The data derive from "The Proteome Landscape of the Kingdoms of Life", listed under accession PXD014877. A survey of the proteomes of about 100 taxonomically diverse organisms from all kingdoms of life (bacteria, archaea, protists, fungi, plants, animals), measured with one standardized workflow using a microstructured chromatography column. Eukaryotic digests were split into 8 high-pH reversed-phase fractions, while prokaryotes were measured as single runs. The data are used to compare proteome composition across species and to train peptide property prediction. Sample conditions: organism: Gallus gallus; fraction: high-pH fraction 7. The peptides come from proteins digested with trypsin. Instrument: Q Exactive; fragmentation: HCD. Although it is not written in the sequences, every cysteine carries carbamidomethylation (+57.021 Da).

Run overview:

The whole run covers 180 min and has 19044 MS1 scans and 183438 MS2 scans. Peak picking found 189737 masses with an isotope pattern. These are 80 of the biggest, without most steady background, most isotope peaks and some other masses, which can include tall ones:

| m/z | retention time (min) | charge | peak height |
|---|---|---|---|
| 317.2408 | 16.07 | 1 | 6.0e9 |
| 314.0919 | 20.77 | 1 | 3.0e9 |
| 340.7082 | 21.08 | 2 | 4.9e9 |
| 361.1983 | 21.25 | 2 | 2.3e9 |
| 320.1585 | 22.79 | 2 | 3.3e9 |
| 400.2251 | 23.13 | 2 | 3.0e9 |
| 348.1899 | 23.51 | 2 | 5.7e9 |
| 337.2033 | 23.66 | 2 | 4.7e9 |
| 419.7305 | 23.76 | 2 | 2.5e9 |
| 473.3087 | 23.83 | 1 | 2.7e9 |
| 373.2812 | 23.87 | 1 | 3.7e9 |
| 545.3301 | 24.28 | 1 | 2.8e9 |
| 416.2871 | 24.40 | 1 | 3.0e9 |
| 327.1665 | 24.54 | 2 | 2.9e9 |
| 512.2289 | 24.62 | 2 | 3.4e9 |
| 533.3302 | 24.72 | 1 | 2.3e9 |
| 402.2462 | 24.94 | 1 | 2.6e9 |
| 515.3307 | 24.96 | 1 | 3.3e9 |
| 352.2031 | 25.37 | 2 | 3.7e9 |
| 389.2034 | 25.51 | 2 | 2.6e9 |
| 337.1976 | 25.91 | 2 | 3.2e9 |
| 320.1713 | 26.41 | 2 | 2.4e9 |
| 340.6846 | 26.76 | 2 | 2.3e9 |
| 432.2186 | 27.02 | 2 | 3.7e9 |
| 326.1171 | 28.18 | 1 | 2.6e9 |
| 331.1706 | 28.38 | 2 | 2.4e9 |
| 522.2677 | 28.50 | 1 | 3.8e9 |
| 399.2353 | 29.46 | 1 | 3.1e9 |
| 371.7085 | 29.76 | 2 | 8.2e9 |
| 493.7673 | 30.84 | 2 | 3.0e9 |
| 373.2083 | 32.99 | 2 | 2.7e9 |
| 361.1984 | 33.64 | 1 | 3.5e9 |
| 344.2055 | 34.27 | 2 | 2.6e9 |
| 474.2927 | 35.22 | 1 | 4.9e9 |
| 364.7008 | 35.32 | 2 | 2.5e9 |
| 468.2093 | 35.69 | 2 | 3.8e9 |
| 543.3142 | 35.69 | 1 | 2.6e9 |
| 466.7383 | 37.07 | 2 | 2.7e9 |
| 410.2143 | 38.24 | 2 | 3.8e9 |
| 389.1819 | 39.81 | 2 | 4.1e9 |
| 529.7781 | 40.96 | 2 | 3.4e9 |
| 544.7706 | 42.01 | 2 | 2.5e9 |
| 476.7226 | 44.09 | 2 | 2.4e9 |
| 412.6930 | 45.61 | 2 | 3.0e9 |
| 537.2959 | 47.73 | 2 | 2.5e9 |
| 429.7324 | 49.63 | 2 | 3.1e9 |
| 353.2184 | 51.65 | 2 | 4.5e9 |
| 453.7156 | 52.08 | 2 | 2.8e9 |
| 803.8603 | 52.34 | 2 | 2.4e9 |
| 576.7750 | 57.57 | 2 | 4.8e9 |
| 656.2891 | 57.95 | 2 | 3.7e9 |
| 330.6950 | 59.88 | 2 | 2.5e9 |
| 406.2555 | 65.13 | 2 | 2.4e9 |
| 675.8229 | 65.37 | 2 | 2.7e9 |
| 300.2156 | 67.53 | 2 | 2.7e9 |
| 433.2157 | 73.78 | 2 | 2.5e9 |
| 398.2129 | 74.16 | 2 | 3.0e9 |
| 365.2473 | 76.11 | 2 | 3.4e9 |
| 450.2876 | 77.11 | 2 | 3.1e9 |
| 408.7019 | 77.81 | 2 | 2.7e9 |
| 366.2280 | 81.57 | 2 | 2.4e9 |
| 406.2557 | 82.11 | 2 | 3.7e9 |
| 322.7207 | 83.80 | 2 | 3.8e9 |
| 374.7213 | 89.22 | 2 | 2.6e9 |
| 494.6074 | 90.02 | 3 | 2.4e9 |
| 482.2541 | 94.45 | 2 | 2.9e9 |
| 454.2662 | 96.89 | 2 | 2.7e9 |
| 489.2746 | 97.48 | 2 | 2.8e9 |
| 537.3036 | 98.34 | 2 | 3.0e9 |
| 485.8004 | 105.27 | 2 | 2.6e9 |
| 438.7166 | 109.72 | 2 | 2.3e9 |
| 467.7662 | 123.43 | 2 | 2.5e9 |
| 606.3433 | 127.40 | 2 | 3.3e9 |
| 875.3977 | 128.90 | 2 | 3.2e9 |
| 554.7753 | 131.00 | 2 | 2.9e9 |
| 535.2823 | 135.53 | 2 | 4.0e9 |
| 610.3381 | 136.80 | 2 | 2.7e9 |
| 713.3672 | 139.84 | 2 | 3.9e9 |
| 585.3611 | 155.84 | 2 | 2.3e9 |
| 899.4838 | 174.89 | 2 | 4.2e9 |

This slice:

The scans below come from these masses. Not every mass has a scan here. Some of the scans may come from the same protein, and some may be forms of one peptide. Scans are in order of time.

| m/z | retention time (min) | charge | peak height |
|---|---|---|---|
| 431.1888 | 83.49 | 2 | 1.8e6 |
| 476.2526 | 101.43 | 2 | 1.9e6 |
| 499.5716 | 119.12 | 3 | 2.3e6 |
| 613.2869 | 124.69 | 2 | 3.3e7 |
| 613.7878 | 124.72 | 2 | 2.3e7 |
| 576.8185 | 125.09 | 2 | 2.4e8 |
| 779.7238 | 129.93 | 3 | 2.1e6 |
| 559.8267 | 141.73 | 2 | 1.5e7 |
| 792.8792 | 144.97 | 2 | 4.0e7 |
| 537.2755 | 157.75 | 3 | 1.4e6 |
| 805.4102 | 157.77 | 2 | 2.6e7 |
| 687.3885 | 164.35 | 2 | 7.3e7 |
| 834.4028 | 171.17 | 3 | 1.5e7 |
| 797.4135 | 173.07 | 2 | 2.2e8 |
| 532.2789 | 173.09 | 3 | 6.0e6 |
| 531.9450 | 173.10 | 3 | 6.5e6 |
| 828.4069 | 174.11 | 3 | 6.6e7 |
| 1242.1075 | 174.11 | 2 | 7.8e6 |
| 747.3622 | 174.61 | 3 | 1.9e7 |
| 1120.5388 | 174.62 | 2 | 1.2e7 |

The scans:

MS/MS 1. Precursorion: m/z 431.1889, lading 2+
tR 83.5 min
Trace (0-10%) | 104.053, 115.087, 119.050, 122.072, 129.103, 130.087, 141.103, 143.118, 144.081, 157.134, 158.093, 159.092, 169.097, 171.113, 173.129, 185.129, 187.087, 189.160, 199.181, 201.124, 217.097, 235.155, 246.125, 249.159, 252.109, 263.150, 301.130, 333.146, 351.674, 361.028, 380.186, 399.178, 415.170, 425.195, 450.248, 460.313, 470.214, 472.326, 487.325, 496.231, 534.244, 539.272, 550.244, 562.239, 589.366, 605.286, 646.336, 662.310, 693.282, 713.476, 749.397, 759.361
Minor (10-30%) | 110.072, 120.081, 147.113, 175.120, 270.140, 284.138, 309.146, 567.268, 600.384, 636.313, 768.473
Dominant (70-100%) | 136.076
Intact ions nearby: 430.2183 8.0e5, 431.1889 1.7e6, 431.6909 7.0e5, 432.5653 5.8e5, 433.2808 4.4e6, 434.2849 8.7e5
Labelled peaks: none
Proposed peptide: unknown

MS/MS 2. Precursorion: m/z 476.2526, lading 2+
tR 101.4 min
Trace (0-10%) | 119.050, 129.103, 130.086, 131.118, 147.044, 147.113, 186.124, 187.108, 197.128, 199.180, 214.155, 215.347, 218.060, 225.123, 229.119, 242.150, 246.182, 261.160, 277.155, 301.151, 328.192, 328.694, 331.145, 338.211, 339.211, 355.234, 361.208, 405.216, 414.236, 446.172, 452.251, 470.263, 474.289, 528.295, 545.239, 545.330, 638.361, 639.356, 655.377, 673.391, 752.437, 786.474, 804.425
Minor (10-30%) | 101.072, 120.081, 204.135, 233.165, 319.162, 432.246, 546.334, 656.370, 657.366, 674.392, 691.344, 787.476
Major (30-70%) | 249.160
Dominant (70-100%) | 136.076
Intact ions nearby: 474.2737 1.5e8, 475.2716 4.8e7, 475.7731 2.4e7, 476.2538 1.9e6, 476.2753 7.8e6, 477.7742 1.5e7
Labelled peaks: 147.113 y1 +K, 246.182 y2 +V, 361.208 y3 +D, 474.289 y4 +I, 691.344 y6 +GC, 804.425 y7 +L, 261.160 b2 +FL, 129.103 y1-H2O, 130.086 y1-NH3, 233.165 a2, 120.081 Imm-F
Proposed peptide: FLGCIDVK
Match confidence: 90%

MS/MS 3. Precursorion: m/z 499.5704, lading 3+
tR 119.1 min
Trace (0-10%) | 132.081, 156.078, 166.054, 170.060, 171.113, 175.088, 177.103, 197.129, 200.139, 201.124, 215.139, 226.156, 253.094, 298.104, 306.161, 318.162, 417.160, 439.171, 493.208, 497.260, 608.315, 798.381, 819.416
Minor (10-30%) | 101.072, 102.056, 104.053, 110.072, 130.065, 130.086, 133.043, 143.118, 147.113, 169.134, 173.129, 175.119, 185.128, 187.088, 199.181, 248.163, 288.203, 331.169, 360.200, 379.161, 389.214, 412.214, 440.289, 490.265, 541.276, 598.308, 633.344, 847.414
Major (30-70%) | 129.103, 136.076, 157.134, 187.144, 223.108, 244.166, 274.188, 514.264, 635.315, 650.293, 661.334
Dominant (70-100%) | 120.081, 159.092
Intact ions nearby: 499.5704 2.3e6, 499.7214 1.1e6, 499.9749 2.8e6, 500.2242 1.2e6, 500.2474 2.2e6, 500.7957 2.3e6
Labelled peaks: 175.119 y1 +R, 274.188 y2 +V, 389.214 y3 +D, 490.265 y4 +T, 650.293 y5 +C, 514.264 b4, 661.334 b5 +F, 331.169 b5²⁺, 847.414 b6 +W, 819.416 a6, 102.056 Imm-E, 120.081 Imm-F, 133.043 Imm-C(cam), 159.092 Imm-W
Proposed peptide: DRLEFWCTDVR
Match confidence: 99%

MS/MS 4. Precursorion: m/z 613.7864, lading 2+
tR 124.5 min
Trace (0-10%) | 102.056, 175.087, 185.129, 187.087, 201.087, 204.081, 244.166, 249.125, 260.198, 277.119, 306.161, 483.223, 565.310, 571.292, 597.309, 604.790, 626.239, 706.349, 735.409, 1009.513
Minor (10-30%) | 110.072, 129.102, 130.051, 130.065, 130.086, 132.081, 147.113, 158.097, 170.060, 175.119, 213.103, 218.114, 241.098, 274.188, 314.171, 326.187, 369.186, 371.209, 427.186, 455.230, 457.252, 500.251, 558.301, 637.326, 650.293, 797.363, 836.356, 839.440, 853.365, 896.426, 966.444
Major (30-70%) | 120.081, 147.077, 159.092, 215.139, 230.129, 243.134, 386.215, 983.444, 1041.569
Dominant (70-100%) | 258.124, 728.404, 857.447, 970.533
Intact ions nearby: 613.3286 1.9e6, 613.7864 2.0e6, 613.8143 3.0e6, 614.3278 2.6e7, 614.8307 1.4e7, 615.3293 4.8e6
Labelled peaks: 175.119 y1 +R, 274.188 y2 +V, 650.293 y5 +CTD, 983.444 y7 +FW, 243.134 b2 +LE, 483.223 y7-H2O²⁺, 215.139 a2, 102.056 Imm-E, 120.081 Imm-F, 159.092 Imm-W
Proposed peptide: LEFWCTDVR selected as M+1
Match confidence: 70%

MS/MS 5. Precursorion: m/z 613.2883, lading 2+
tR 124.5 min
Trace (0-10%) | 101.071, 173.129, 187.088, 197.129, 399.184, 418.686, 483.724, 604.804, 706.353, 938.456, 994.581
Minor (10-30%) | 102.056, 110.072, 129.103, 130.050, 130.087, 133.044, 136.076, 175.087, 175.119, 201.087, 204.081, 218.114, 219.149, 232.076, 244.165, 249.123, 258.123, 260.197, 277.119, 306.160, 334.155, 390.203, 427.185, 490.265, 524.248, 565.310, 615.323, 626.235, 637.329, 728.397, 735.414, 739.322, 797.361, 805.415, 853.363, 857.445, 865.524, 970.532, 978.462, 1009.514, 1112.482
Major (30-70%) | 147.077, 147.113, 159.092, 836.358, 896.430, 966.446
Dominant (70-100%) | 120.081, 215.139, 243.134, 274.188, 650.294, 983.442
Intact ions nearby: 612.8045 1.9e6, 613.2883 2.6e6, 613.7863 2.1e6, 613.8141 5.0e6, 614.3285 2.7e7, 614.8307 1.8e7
Against scan 3, the neutral mass is about 271.13 Da lighter. Recurring here: that scan's y1, y2, y4 and y5. Shifted by that mass: scan 3's b4 to 243.134 (b2 here), b5 to 390.203 (b3 here).
Labelled peaks: 175.119 y1 +R, 274.188 y2 +V, 490.265 y4 +TD, 650.294 y5 +C, 418.686 y6²⁺ +W, 983.442 y7 +F, 1112.482 y8 +E, 243.134 b2 +LE, 390.203 b3 +F, 215.139 a2, 249.123 internal EF-CO, 277.119 internal EF, 306.160 internal FW-CO, 334.155 internal FW, 102.056 Imm-E, 120.081 Imm-F, 133.044 Imm-C(cam), 159.092 Imm-W
Proposed peptide: LEFWCTDVR
Match confidence: 99%

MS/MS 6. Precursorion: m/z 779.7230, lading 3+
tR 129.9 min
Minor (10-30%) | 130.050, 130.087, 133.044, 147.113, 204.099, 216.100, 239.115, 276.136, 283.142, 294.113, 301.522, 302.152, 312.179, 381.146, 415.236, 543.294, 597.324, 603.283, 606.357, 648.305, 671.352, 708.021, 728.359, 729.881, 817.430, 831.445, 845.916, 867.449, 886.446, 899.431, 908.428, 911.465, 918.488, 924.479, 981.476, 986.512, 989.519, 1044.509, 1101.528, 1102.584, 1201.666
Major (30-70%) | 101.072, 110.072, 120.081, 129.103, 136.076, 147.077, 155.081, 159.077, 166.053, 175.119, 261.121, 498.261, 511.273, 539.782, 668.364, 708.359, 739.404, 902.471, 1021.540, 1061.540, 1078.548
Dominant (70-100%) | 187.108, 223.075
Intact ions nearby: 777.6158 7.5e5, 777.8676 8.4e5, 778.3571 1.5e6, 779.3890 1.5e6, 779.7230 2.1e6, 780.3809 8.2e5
Labelled peaks: 175.119 y1 +R, 312.179 y2 +H, 498.261 y3 +W, 597.324 y4 +V, 668.364 y5 +A, 739.404 y6 +A, 867.449 y7 +Q, 924.479 y8 +G, 1021.540 y9 +P, 511.273 y9²⁺, 1078.548 y10 +G, 539.782 y10²⁺, 1061.540 y20²⁺, 708.021 y20³⁺, 845.916 y16-NH3²⁺, 187.108 a2, 216.100 internal SAG, 283.142 internal PGQ, 302.152 internal PGF, 415.236 internal PGFL, 543.294 internal PGFLQ, 671.352 internal PGFLQQ, 101.072 Imm-Q, 110.072 Imm-H, 120.081 Imm-F, 708.359 y20³⁺ 13C
Proposed peptide: DVPGFLQQSQSAGPGQAAVWHR selected as M+1
Match confidence: 98%

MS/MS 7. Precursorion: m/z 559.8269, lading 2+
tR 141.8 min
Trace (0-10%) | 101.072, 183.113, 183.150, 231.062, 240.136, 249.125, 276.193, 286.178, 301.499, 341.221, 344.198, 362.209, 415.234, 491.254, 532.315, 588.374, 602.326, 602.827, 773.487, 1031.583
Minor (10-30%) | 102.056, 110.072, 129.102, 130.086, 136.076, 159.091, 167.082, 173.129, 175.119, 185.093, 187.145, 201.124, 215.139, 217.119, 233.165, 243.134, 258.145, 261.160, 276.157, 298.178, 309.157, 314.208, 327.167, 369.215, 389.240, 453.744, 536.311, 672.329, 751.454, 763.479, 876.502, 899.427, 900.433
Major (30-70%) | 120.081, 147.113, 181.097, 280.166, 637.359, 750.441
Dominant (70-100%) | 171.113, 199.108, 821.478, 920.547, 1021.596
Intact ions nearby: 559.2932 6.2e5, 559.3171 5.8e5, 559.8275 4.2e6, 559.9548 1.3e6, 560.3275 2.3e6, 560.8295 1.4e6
Labelled peaks: 147.113 y1 +K, 276.157 y2 +E, 389.240 y3 +L, 536.311 y4 +F, 637.359 y5 +T, 750.441 y6 +L, 821.478 y7 +A, 920.547 y8 +V, 1021.596 y9 +T, 199.108 b2 +PT, 298.178 b3 +V, 369.215 b4 +A, 129.102 y1-H2O, 130.086 y1-NH3, 258.145 y2-H2O, 181.097 b2-H2O, 280.166 b3-H2O, 171.113 a2, 341.221 a4, 173.129 internal TV-CO, 183.113 internal TV-H2O, 187.145 internal LT-CO, 201.124 internal TV, 215.139 internal LT, 233.165 internal FL-CO, 243.134 internal LE, 249.125 internal TF, 261.160 internal FL, 286.178 internal ALT, 344.198 internal LTF-H2O, 362.209 internal LTF, 491.254 internal TFLE, 102.056 Imm-E, 120.081 Imm-F
Proposed peptide: PTVALTFLEK
Match confidence: 99%

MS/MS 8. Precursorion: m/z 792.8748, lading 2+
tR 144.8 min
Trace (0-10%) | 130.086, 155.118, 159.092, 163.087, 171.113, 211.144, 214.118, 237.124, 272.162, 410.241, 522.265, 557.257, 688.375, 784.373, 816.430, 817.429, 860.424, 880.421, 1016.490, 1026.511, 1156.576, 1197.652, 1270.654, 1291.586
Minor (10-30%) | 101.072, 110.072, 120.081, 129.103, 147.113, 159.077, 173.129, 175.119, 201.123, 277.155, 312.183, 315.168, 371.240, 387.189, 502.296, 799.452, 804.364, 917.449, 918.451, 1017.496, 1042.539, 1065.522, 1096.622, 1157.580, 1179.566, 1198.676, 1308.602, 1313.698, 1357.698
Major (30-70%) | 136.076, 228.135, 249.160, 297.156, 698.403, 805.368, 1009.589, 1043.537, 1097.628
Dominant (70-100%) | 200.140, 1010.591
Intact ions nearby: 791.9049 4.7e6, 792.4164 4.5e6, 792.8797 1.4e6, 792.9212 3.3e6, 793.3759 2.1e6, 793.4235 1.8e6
Labelled peaks: 175.119 y1 +R, 312.183 y2 +H, 804.364 y6, 917.449 y7 +I, 1308.602 y10 +EN[Deamidated]F, 277.155 b2 +LY, 249.160 a2, 110.072 Imm-H, 120.081 Imm-F, 136.076 Imm-Y
Proposed peptide: LYEN[Deamidated]FISEFEHR
Match confidence: 60%

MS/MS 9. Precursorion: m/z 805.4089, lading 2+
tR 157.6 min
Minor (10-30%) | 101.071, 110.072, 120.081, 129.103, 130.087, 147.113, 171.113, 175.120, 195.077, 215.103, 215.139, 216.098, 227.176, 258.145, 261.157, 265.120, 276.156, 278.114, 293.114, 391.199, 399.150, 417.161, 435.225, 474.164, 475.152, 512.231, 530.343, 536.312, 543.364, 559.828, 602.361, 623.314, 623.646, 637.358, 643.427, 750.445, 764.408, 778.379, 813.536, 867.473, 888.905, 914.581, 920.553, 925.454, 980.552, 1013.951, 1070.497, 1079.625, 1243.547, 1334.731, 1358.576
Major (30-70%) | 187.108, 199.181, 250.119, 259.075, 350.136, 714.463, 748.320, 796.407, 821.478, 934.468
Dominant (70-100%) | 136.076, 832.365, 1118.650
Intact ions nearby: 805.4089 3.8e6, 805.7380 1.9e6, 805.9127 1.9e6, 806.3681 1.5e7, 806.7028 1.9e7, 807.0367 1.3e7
Relative to scan 7, this peptide measures about 491.16 Da heavier. Recurring here: scan 7's y1, y2, y4, y5, y6, y7 and y8.
Labelled peaks: 147.113 y1 +K, 276.156 y2 +E, 536.312 y4 +FL, 637.358 y5 +T, 750.445 y6 +L, 821.478 y7 +A, 920.553 y8 +V, 1118.650 y10 +PT, 559.828 y10²⁺, 1334.731 y12 +TD, 129.103 y1-H2O, 130.087 y1-NH3, 258.145 y2-H2O, 259.075 b2-NH3, 474.164 b4-H2O, 475.152 b4-NH3, 101.071 a1, 796.407 prec-H2O²⁺, 120.081 Imm-F
Proposed peptide: QM[Oxidation]TDPTVALTFLEK
Match confidence: 99%
Likely interfering peptide: NYLSYLPAHDCSAFETEIMR, charge 3, m/z 806.37; its peaks: 175.120 y1, 278.114 b2, 391.199 b3, 778.379 y6, 925.454 y7, 1243.547 y10, 1358.576 y11

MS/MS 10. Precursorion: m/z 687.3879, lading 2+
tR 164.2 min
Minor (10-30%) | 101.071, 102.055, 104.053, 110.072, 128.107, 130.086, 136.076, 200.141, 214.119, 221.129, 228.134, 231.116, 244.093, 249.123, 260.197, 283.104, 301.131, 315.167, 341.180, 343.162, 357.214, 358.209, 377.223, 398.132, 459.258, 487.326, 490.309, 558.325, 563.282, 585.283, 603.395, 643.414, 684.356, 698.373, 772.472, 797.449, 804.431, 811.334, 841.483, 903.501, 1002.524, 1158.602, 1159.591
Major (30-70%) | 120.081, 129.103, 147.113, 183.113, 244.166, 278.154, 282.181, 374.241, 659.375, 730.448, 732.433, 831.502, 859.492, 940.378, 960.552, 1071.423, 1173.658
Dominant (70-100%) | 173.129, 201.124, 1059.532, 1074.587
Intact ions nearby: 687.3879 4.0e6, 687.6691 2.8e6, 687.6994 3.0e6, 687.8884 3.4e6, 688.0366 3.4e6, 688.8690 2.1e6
Labelled peaks: 147.113 y1 +K, 278.154 y2 +M, 377.223 y3 +V, 490.309 y4 +L, 603.395 y5 +L, 732.433 y6 +E, 831.502 y7 +V, 960.552 y8 +E, 1074.587 y9 +N, 1173.658 y10 +V, 201.124 b2 +VT, 129.103 y1-H2O, 130.086 y1-NH3, 358.209 y6-NH3²⁺, 183.113 b2-H2O, 282.181 b3-H2O, 173.129 a2, 214.119 internal VN, 231.116 internal VM, 244.093 internal NE, 315.167 internal TVN, 343.162 internal VNE, 102.055 Imm-E, 104.053 Imm-M
Proposed peptide: VTVNEVELLVMK
Match confidence: 99%
Likely interfering peptide: FTASVGIQVVGDDLTVTNPK, charge 3, m/z 687.70; its peaks: 244.166 y2, 249.123 b2, 459.258 y4, 558.325 y5, 563.282 b6, 659.375 y6, 804.431 b8, 903.501 b9, 1059.532 y10, 1158.602 y11

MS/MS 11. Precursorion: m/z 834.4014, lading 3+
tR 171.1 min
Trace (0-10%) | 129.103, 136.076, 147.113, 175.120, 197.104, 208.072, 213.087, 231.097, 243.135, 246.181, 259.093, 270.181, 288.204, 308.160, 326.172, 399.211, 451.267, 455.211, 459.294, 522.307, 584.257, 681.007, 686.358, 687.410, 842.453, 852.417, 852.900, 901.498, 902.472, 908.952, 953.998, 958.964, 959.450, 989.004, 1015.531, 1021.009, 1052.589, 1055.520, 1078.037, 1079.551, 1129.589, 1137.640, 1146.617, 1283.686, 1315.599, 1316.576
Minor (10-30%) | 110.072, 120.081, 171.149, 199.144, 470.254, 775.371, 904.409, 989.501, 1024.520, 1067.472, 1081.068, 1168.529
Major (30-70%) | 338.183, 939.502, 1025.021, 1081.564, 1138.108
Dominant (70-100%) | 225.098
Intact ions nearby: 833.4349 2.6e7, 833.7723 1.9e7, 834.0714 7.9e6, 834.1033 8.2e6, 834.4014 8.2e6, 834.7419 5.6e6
Labelled peaks: 175.120 y1 +R, 399.211 y3 +HS, 686.358 y6 +TSV, 842.453 y8 +GV, 939.502 y9 +P, 470.254 y9²⁺, 1052.589 y10 +L, 231.097 b2 +ET, 213.087 b2-H2O, 326.172 b3-H2O, 455.211 b4-H2O, 584.257 b5-H2O, 110.072 Imm-H
Proposed peptide: ETIEEVEEM[Oxidation]LN[Deamidated]NLPGVTSVHSR selected as M+1
Match confidence: 45%
Other possibilities: ETIEEVEEM[Oxidation]LNN[Deamidated]LPGVTSVHSR selected as M+1 - 40%

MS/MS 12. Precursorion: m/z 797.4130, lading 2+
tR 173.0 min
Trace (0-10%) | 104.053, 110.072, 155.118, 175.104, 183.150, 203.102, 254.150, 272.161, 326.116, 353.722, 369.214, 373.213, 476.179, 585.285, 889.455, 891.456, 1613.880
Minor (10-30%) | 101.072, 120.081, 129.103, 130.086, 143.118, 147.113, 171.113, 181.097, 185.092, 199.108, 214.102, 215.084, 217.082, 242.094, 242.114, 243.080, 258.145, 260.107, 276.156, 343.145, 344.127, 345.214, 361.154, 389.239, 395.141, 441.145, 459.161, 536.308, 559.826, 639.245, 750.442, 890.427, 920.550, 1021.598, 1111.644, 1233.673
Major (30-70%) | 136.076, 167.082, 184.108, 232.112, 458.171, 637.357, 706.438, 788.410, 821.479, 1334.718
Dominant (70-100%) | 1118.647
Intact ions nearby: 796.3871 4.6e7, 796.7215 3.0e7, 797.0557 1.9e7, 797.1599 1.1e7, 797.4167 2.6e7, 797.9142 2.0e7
Relative to scan 9, this peptide measures about 15.99 Da lighter. Shared peaks include that scan's y4, y5, y6, y7, y8, y10, y10²⁺ and y12.
Labelled peaks: 147.113 y1 +K, 276.156 y2 +E, 389.239 y3 +L, 536.308 y4 +F, 637.357 y5 +T, 750.442 y6 +L, 821.479 y7 +A, 920.550 y8 +V, 1021.598 y9 +T, 1118.647 y10 +P, 559.826 y10²⁺, 1233.673 y11 +D, 1334.718 y12 +T, 260.107 b2 +QM, 361.154 b3 +T, 476.179 b4 +D, 129.103 y1-H2O, 130.086 y1-NH3, 258.145 y2-H2O, 242.094 b2-H2O, 243.080 b2-NH3, 343.145 b3-H2O, 344.127 b3-NH3, 458.171 b4-H2O, 101.072 a1, 232.112 a2, 788.410 prec-H2O²⁺, 143.118 internal VA-CO, 171.113 internal VA, 181.097 internal PT-H2O, 199.108 internal PT, 217.082 internal TD, 254.150 internal TVA-H2O, 272.161 internal TVA, 369.214 internal PTVA, 104.053 Imm-M, 120.081 Imm-F
Proposed peptide: QMTDPTVALTFLEK
Match confidence: 99%

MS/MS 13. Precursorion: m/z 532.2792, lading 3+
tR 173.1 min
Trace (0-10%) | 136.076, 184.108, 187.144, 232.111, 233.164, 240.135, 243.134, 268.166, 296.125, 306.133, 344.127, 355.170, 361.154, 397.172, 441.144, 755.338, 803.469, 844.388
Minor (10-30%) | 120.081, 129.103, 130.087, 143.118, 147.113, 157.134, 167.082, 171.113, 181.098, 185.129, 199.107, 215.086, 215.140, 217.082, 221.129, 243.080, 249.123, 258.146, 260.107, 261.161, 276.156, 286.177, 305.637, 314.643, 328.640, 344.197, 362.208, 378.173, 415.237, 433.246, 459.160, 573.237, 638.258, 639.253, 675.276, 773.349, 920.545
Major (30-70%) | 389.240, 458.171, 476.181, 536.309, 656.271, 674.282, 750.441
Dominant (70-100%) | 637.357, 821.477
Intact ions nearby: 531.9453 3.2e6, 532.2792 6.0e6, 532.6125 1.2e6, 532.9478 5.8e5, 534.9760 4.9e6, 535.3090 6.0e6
Labelled peaks: 147.113 y1 +K, 276.156 y2 +E, 389.240 y3 +L, 536.309 y4 +F, 637.357 y5 +T, 750.441 y6 +L, 821.477 y7 +A, 920.545 y8 +V, 260.107 b2 +QM, 361.154 b3 +T, 476.181 b4 +D, 573.237 b5 +P, 674.282 b6 +T, 773.349 b7 +V, 844.388 b8 +A, 129.103 y1-H2O, 130.087 y1-NH3, 258.146 y2-H2O, 803.469 y7-H2O, 243.080 b2-NH3, 344.127 b3-NH3, 458.171 b4-H2O, 656.271 b6-H2O, 755.338 b7-H2O, 232.111 a2, 143.118 internal VA-CO, 157.134 internal AL-CO, 171.113 internal VA, 181.098 internal PT-H2O, 185.129 internal AL, 187.144 internal LT-CO, 199.107 internal PT, 215.140 internal LT, 217.082 internal TD, 221.129 internal TF-CO, 233.164 internal FL-CO, 243.134 internal LE, 249.123 internal TF, 261.161 internal FL, 268.166 internal ALT-H2O, 286.177 internal ALT, 344.197 internal LTF-H2O, 362.208 internal LTF, 433.246 internal ALTF, 120.081 Imm-F
Proposed peptide: QMTDPTVALTFLEK selected as M+1
Match confidence: 99%

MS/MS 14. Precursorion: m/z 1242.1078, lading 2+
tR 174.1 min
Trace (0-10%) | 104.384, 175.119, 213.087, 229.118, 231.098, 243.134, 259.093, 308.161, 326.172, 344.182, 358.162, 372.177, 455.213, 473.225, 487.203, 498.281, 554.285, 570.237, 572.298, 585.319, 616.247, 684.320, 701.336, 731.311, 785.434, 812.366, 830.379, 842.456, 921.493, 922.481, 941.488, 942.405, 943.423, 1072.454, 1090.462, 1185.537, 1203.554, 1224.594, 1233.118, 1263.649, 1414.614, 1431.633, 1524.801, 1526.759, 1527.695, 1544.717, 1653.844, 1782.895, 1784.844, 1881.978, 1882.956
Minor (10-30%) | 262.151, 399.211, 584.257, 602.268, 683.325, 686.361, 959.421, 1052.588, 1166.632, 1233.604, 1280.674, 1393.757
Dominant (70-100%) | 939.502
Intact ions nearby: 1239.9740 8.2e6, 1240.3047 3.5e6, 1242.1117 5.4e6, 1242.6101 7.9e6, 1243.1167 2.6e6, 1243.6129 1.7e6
Labelled peaks: 175.119 y1 +R, 262.151 y2 +S, 399.211 y3 +H, 498.281 y4 +V, 686.361 y6 +TS, 785.434 y7 +V, 842.456 y8 +G, 939.502 y9 +P, 1052.588 y10 +L, 1166.632 y11 +N, 1280.674 y12 +N, 1393.757 y13 +L, 1524.801 y14 +M, 1653.844 y15 +E, 1782.895 y16 +E, 941.488 y17²⁺ +V, 231.098 b2 +ET, 344.182 b3 +I, 473.225 b4 +E, 602.268 b5 +E, 701.336 b6 +V, 830.379 b7 +E, 959.421 b8 +E, 1090.462 b9 +M, 1203.554 b10 +L, 1431.633 b12 +NN, 1544.717 b13 +L, 921.493 y9-H2O, 922.481 y9-NH3, 1263.649 y12-NH3, 213.087 b2-H2O, 326.172 b3-H2O, 455.213 b4-H2O, 584.257 b5-H2O, 683.325 b6-H2O, 812.366 b7-H2O, 1072.454 b9-H2O, 1185.537 b10-H2O, 1414.614 b12-NH3, 1527.695 b13-NH3, 1233.604 prec-NH3²⁺, 229.118 internal EV, 243.134 internal IE, 259.093 internal EE, 358.162 internal EEV, 372.177 internal IEE, 487.203 internal EEVE
Proposed peptide: ETIEEVEEMLNNLPGVTSVHSR
Match confidence: 99%

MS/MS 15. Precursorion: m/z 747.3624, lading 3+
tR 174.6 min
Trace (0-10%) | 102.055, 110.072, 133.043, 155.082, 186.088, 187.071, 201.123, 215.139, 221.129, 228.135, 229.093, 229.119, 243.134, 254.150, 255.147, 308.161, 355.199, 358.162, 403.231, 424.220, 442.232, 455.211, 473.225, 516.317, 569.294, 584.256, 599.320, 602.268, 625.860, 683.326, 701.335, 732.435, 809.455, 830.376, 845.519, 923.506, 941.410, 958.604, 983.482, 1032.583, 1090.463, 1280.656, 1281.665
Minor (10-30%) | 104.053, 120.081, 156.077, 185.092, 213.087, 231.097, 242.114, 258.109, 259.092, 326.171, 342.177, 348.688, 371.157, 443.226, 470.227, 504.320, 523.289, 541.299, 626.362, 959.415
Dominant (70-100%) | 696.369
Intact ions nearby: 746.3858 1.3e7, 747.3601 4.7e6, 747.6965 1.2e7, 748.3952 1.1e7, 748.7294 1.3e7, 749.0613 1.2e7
Against scan 14, this peptide measures about 243.14 Da lighter. Shared peaks include that scan's b2, b4, b5, b6, b7, b8 and b9. Shifted by that mass: scan 14's y3 to 156.077 (y1 here), y4 to 255.147 (y2 here), y6 to 443.226 (y4 here), y8 to 599.320 (y6 here), y9 to 696.369 (y7 here).
Labelled peaks: 156.077 y1 +H, 255.147 y2 +V, 342.177 y3 +S, 443.226 y4 +T, 599.320 y6 +GV, 696.369 y7 +P, 348.688 y7²⁺, 809.455 y8 +L, 923.506 y9 +N, 1281.665 y12 +MLN, 231.097 b2 +ET, 473.225 b4 +IE, 602.268 b5 +E, 701.335 b6 +V, 830.376 b7 +E, 959.415 b8 +E, 1090.463 b9 +M, 213.087 b2-H2O, 326.171 b3-H2O, 455.211 b4-H2O, 584.256 b5-H2O, 683.326 b6-H2O, 941.410 b8-H2O, 102.055 a1, 155.082 internal PG, 201.123 internal VT, 215.139 internal TI, 228.135 internal LN, 229.093 internal NN, 229.119 internal EV, 243.134 internal IE, 254.150 internal PGV, 259.092 internal EE, 355.199 internal PGVT, 358.162 internal EEV, 442.232 internal PGVTS, 541.299 internal PGVTSV, 104.053 Imm-M, 110.072 Imm-H
Proposed peptide: ETIEEVEEMLNNLPGVTSVH
Match confidence: 99%

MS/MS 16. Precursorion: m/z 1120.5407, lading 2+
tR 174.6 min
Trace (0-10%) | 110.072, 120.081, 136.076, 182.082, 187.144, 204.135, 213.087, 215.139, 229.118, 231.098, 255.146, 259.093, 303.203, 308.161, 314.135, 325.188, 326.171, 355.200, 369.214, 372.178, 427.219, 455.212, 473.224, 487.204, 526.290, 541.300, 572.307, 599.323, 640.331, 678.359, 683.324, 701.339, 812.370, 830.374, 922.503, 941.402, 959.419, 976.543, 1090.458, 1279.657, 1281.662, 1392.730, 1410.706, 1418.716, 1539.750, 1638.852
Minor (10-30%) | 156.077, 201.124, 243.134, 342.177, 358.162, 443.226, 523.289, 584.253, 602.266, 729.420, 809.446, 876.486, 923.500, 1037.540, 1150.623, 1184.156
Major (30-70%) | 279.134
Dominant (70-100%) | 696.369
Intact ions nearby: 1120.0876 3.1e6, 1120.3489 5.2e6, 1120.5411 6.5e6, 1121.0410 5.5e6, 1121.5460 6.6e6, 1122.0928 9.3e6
Same neutral mass as scan 15, at another charge and at about the same time. Shared peaks include that scan's y2, y3, y4, y6, y7, y8, y9 and y12.
Labelled peaks: 156.077 y1 +H, 255.146 y2 +V, 342.177 y3 +S, 443.226 y4 +T, 599.323 y6 +GV, 696.369 y7 +P, 809.446 y8 +L, 923.500 y9 +N, 1037.540 y10 +N, 1150.623 y11 +L, 1281.662 y12 +M, 1410.706 y13 +E, 1539.750 y14 +E, 231.098 b2 +ET, 473.224 b4 +IE, 602.266 b5 +E, 701.339 b6 +V, 830.374 b7 +E, 959.419 b8 +E, 1090.458 b9 +M, 678.359 y7-H2O, 213.087 b2-H2O, 326.171 b3-H2O, 455.212 b4-H2O, 584.253 b5-H2O, 683.324 b6-H2O, 812.370 b7-H2O, 941.402 b8-H2O, 187.144 internal TI-CO, 201.124 internal VT, 215.139 internal TI, 229.118 internal EV, 243.134 internal IE, 259.093 internal EE, 325.188 internal NLP, 355.200 internal PGVT, 358.162 internal EEV, 372.178 internal IEE, 487.204 internal EEVE, 541.300 internal PGVTSV, 110.072 Imm-H
Proposed peptide: ETIEEVEEMLNNLPGVTSVH
Match confidence: 99%

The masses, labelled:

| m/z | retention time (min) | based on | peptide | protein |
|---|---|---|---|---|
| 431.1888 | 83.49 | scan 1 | unlabelled | - |
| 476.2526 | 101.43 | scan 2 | FLGCIDVK | PSMD13 |
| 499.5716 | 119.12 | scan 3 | DRLEFWCTDVR | PSMD13 |
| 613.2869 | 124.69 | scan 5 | LEFWCTDVR | PSMD13 |
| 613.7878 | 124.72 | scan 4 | LEFWCTDVR selected as M+1 (uncertain) | PSMD13, if the peptide is right |
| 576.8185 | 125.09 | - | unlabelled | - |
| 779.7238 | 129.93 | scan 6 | DVPGFLQQSQSAGPGQAAVWHR selected as M+1 | PSMD13 |
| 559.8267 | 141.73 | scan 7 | PTVALTFLEK | PSMD13 |
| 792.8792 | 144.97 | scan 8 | LYEN[Deamidated]FISEFEHR (uncertain) | PSMD13, if the peptide is right |
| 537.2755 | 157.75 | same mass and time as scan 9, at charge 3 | QM[Oxidation]TDPTVALTFLEK | PSMD13 |
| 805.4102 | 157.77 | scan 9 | QM[Oxidation]TDPTVALTFLEK | PSMD13 |
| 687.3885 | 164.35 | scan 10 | VTVNEVELLVMK | PSMD13 |
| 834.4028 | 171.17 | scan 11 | ETIEEVEEM[Oxidation]LN[Deamidated]NLPGVTSVHSR selected as M+1 (uncertain) | PSMD13 |
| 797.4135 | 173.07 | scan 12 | QMTDPTVALTFLEK | PSMD13 |
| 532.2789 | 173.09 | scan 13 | QMTDPTVALTFLEK selected as M+1 | PSMD13 |
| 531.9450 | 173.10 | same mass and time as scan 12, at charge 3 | QMTDPTVALTFLEK | PSMD13 |
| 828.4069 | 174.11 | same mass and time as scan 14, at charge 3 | ETIEEVEEMLNNLPGVTSVHSR | PSMD13 |
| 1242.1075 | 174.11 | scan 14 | ETIEEVEEMLNNLPGVTSVHSR | PSMD13 |
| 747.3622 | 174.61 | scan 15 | ETIEEVEEMLNNLPGVTSVH | PSMD13 |
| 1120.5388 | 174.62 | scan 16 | ETIEEVEEMLNNLPGVTSVH | PSMD13 |

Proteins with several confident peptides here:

- Scans 2, 3, 5, 6, 7, 9, 10, 11, 12, 13, 14, 15 and 16: 9 peptides of 26S proteasome non-ATPase regulatory subunit 13 (PSMD13, P84169). These scans cover residues 3-24, 86-99, 133-154, 179-186, 302-313 and 351-361 of its 376 residues. Scans 4 and 8 may belong here too.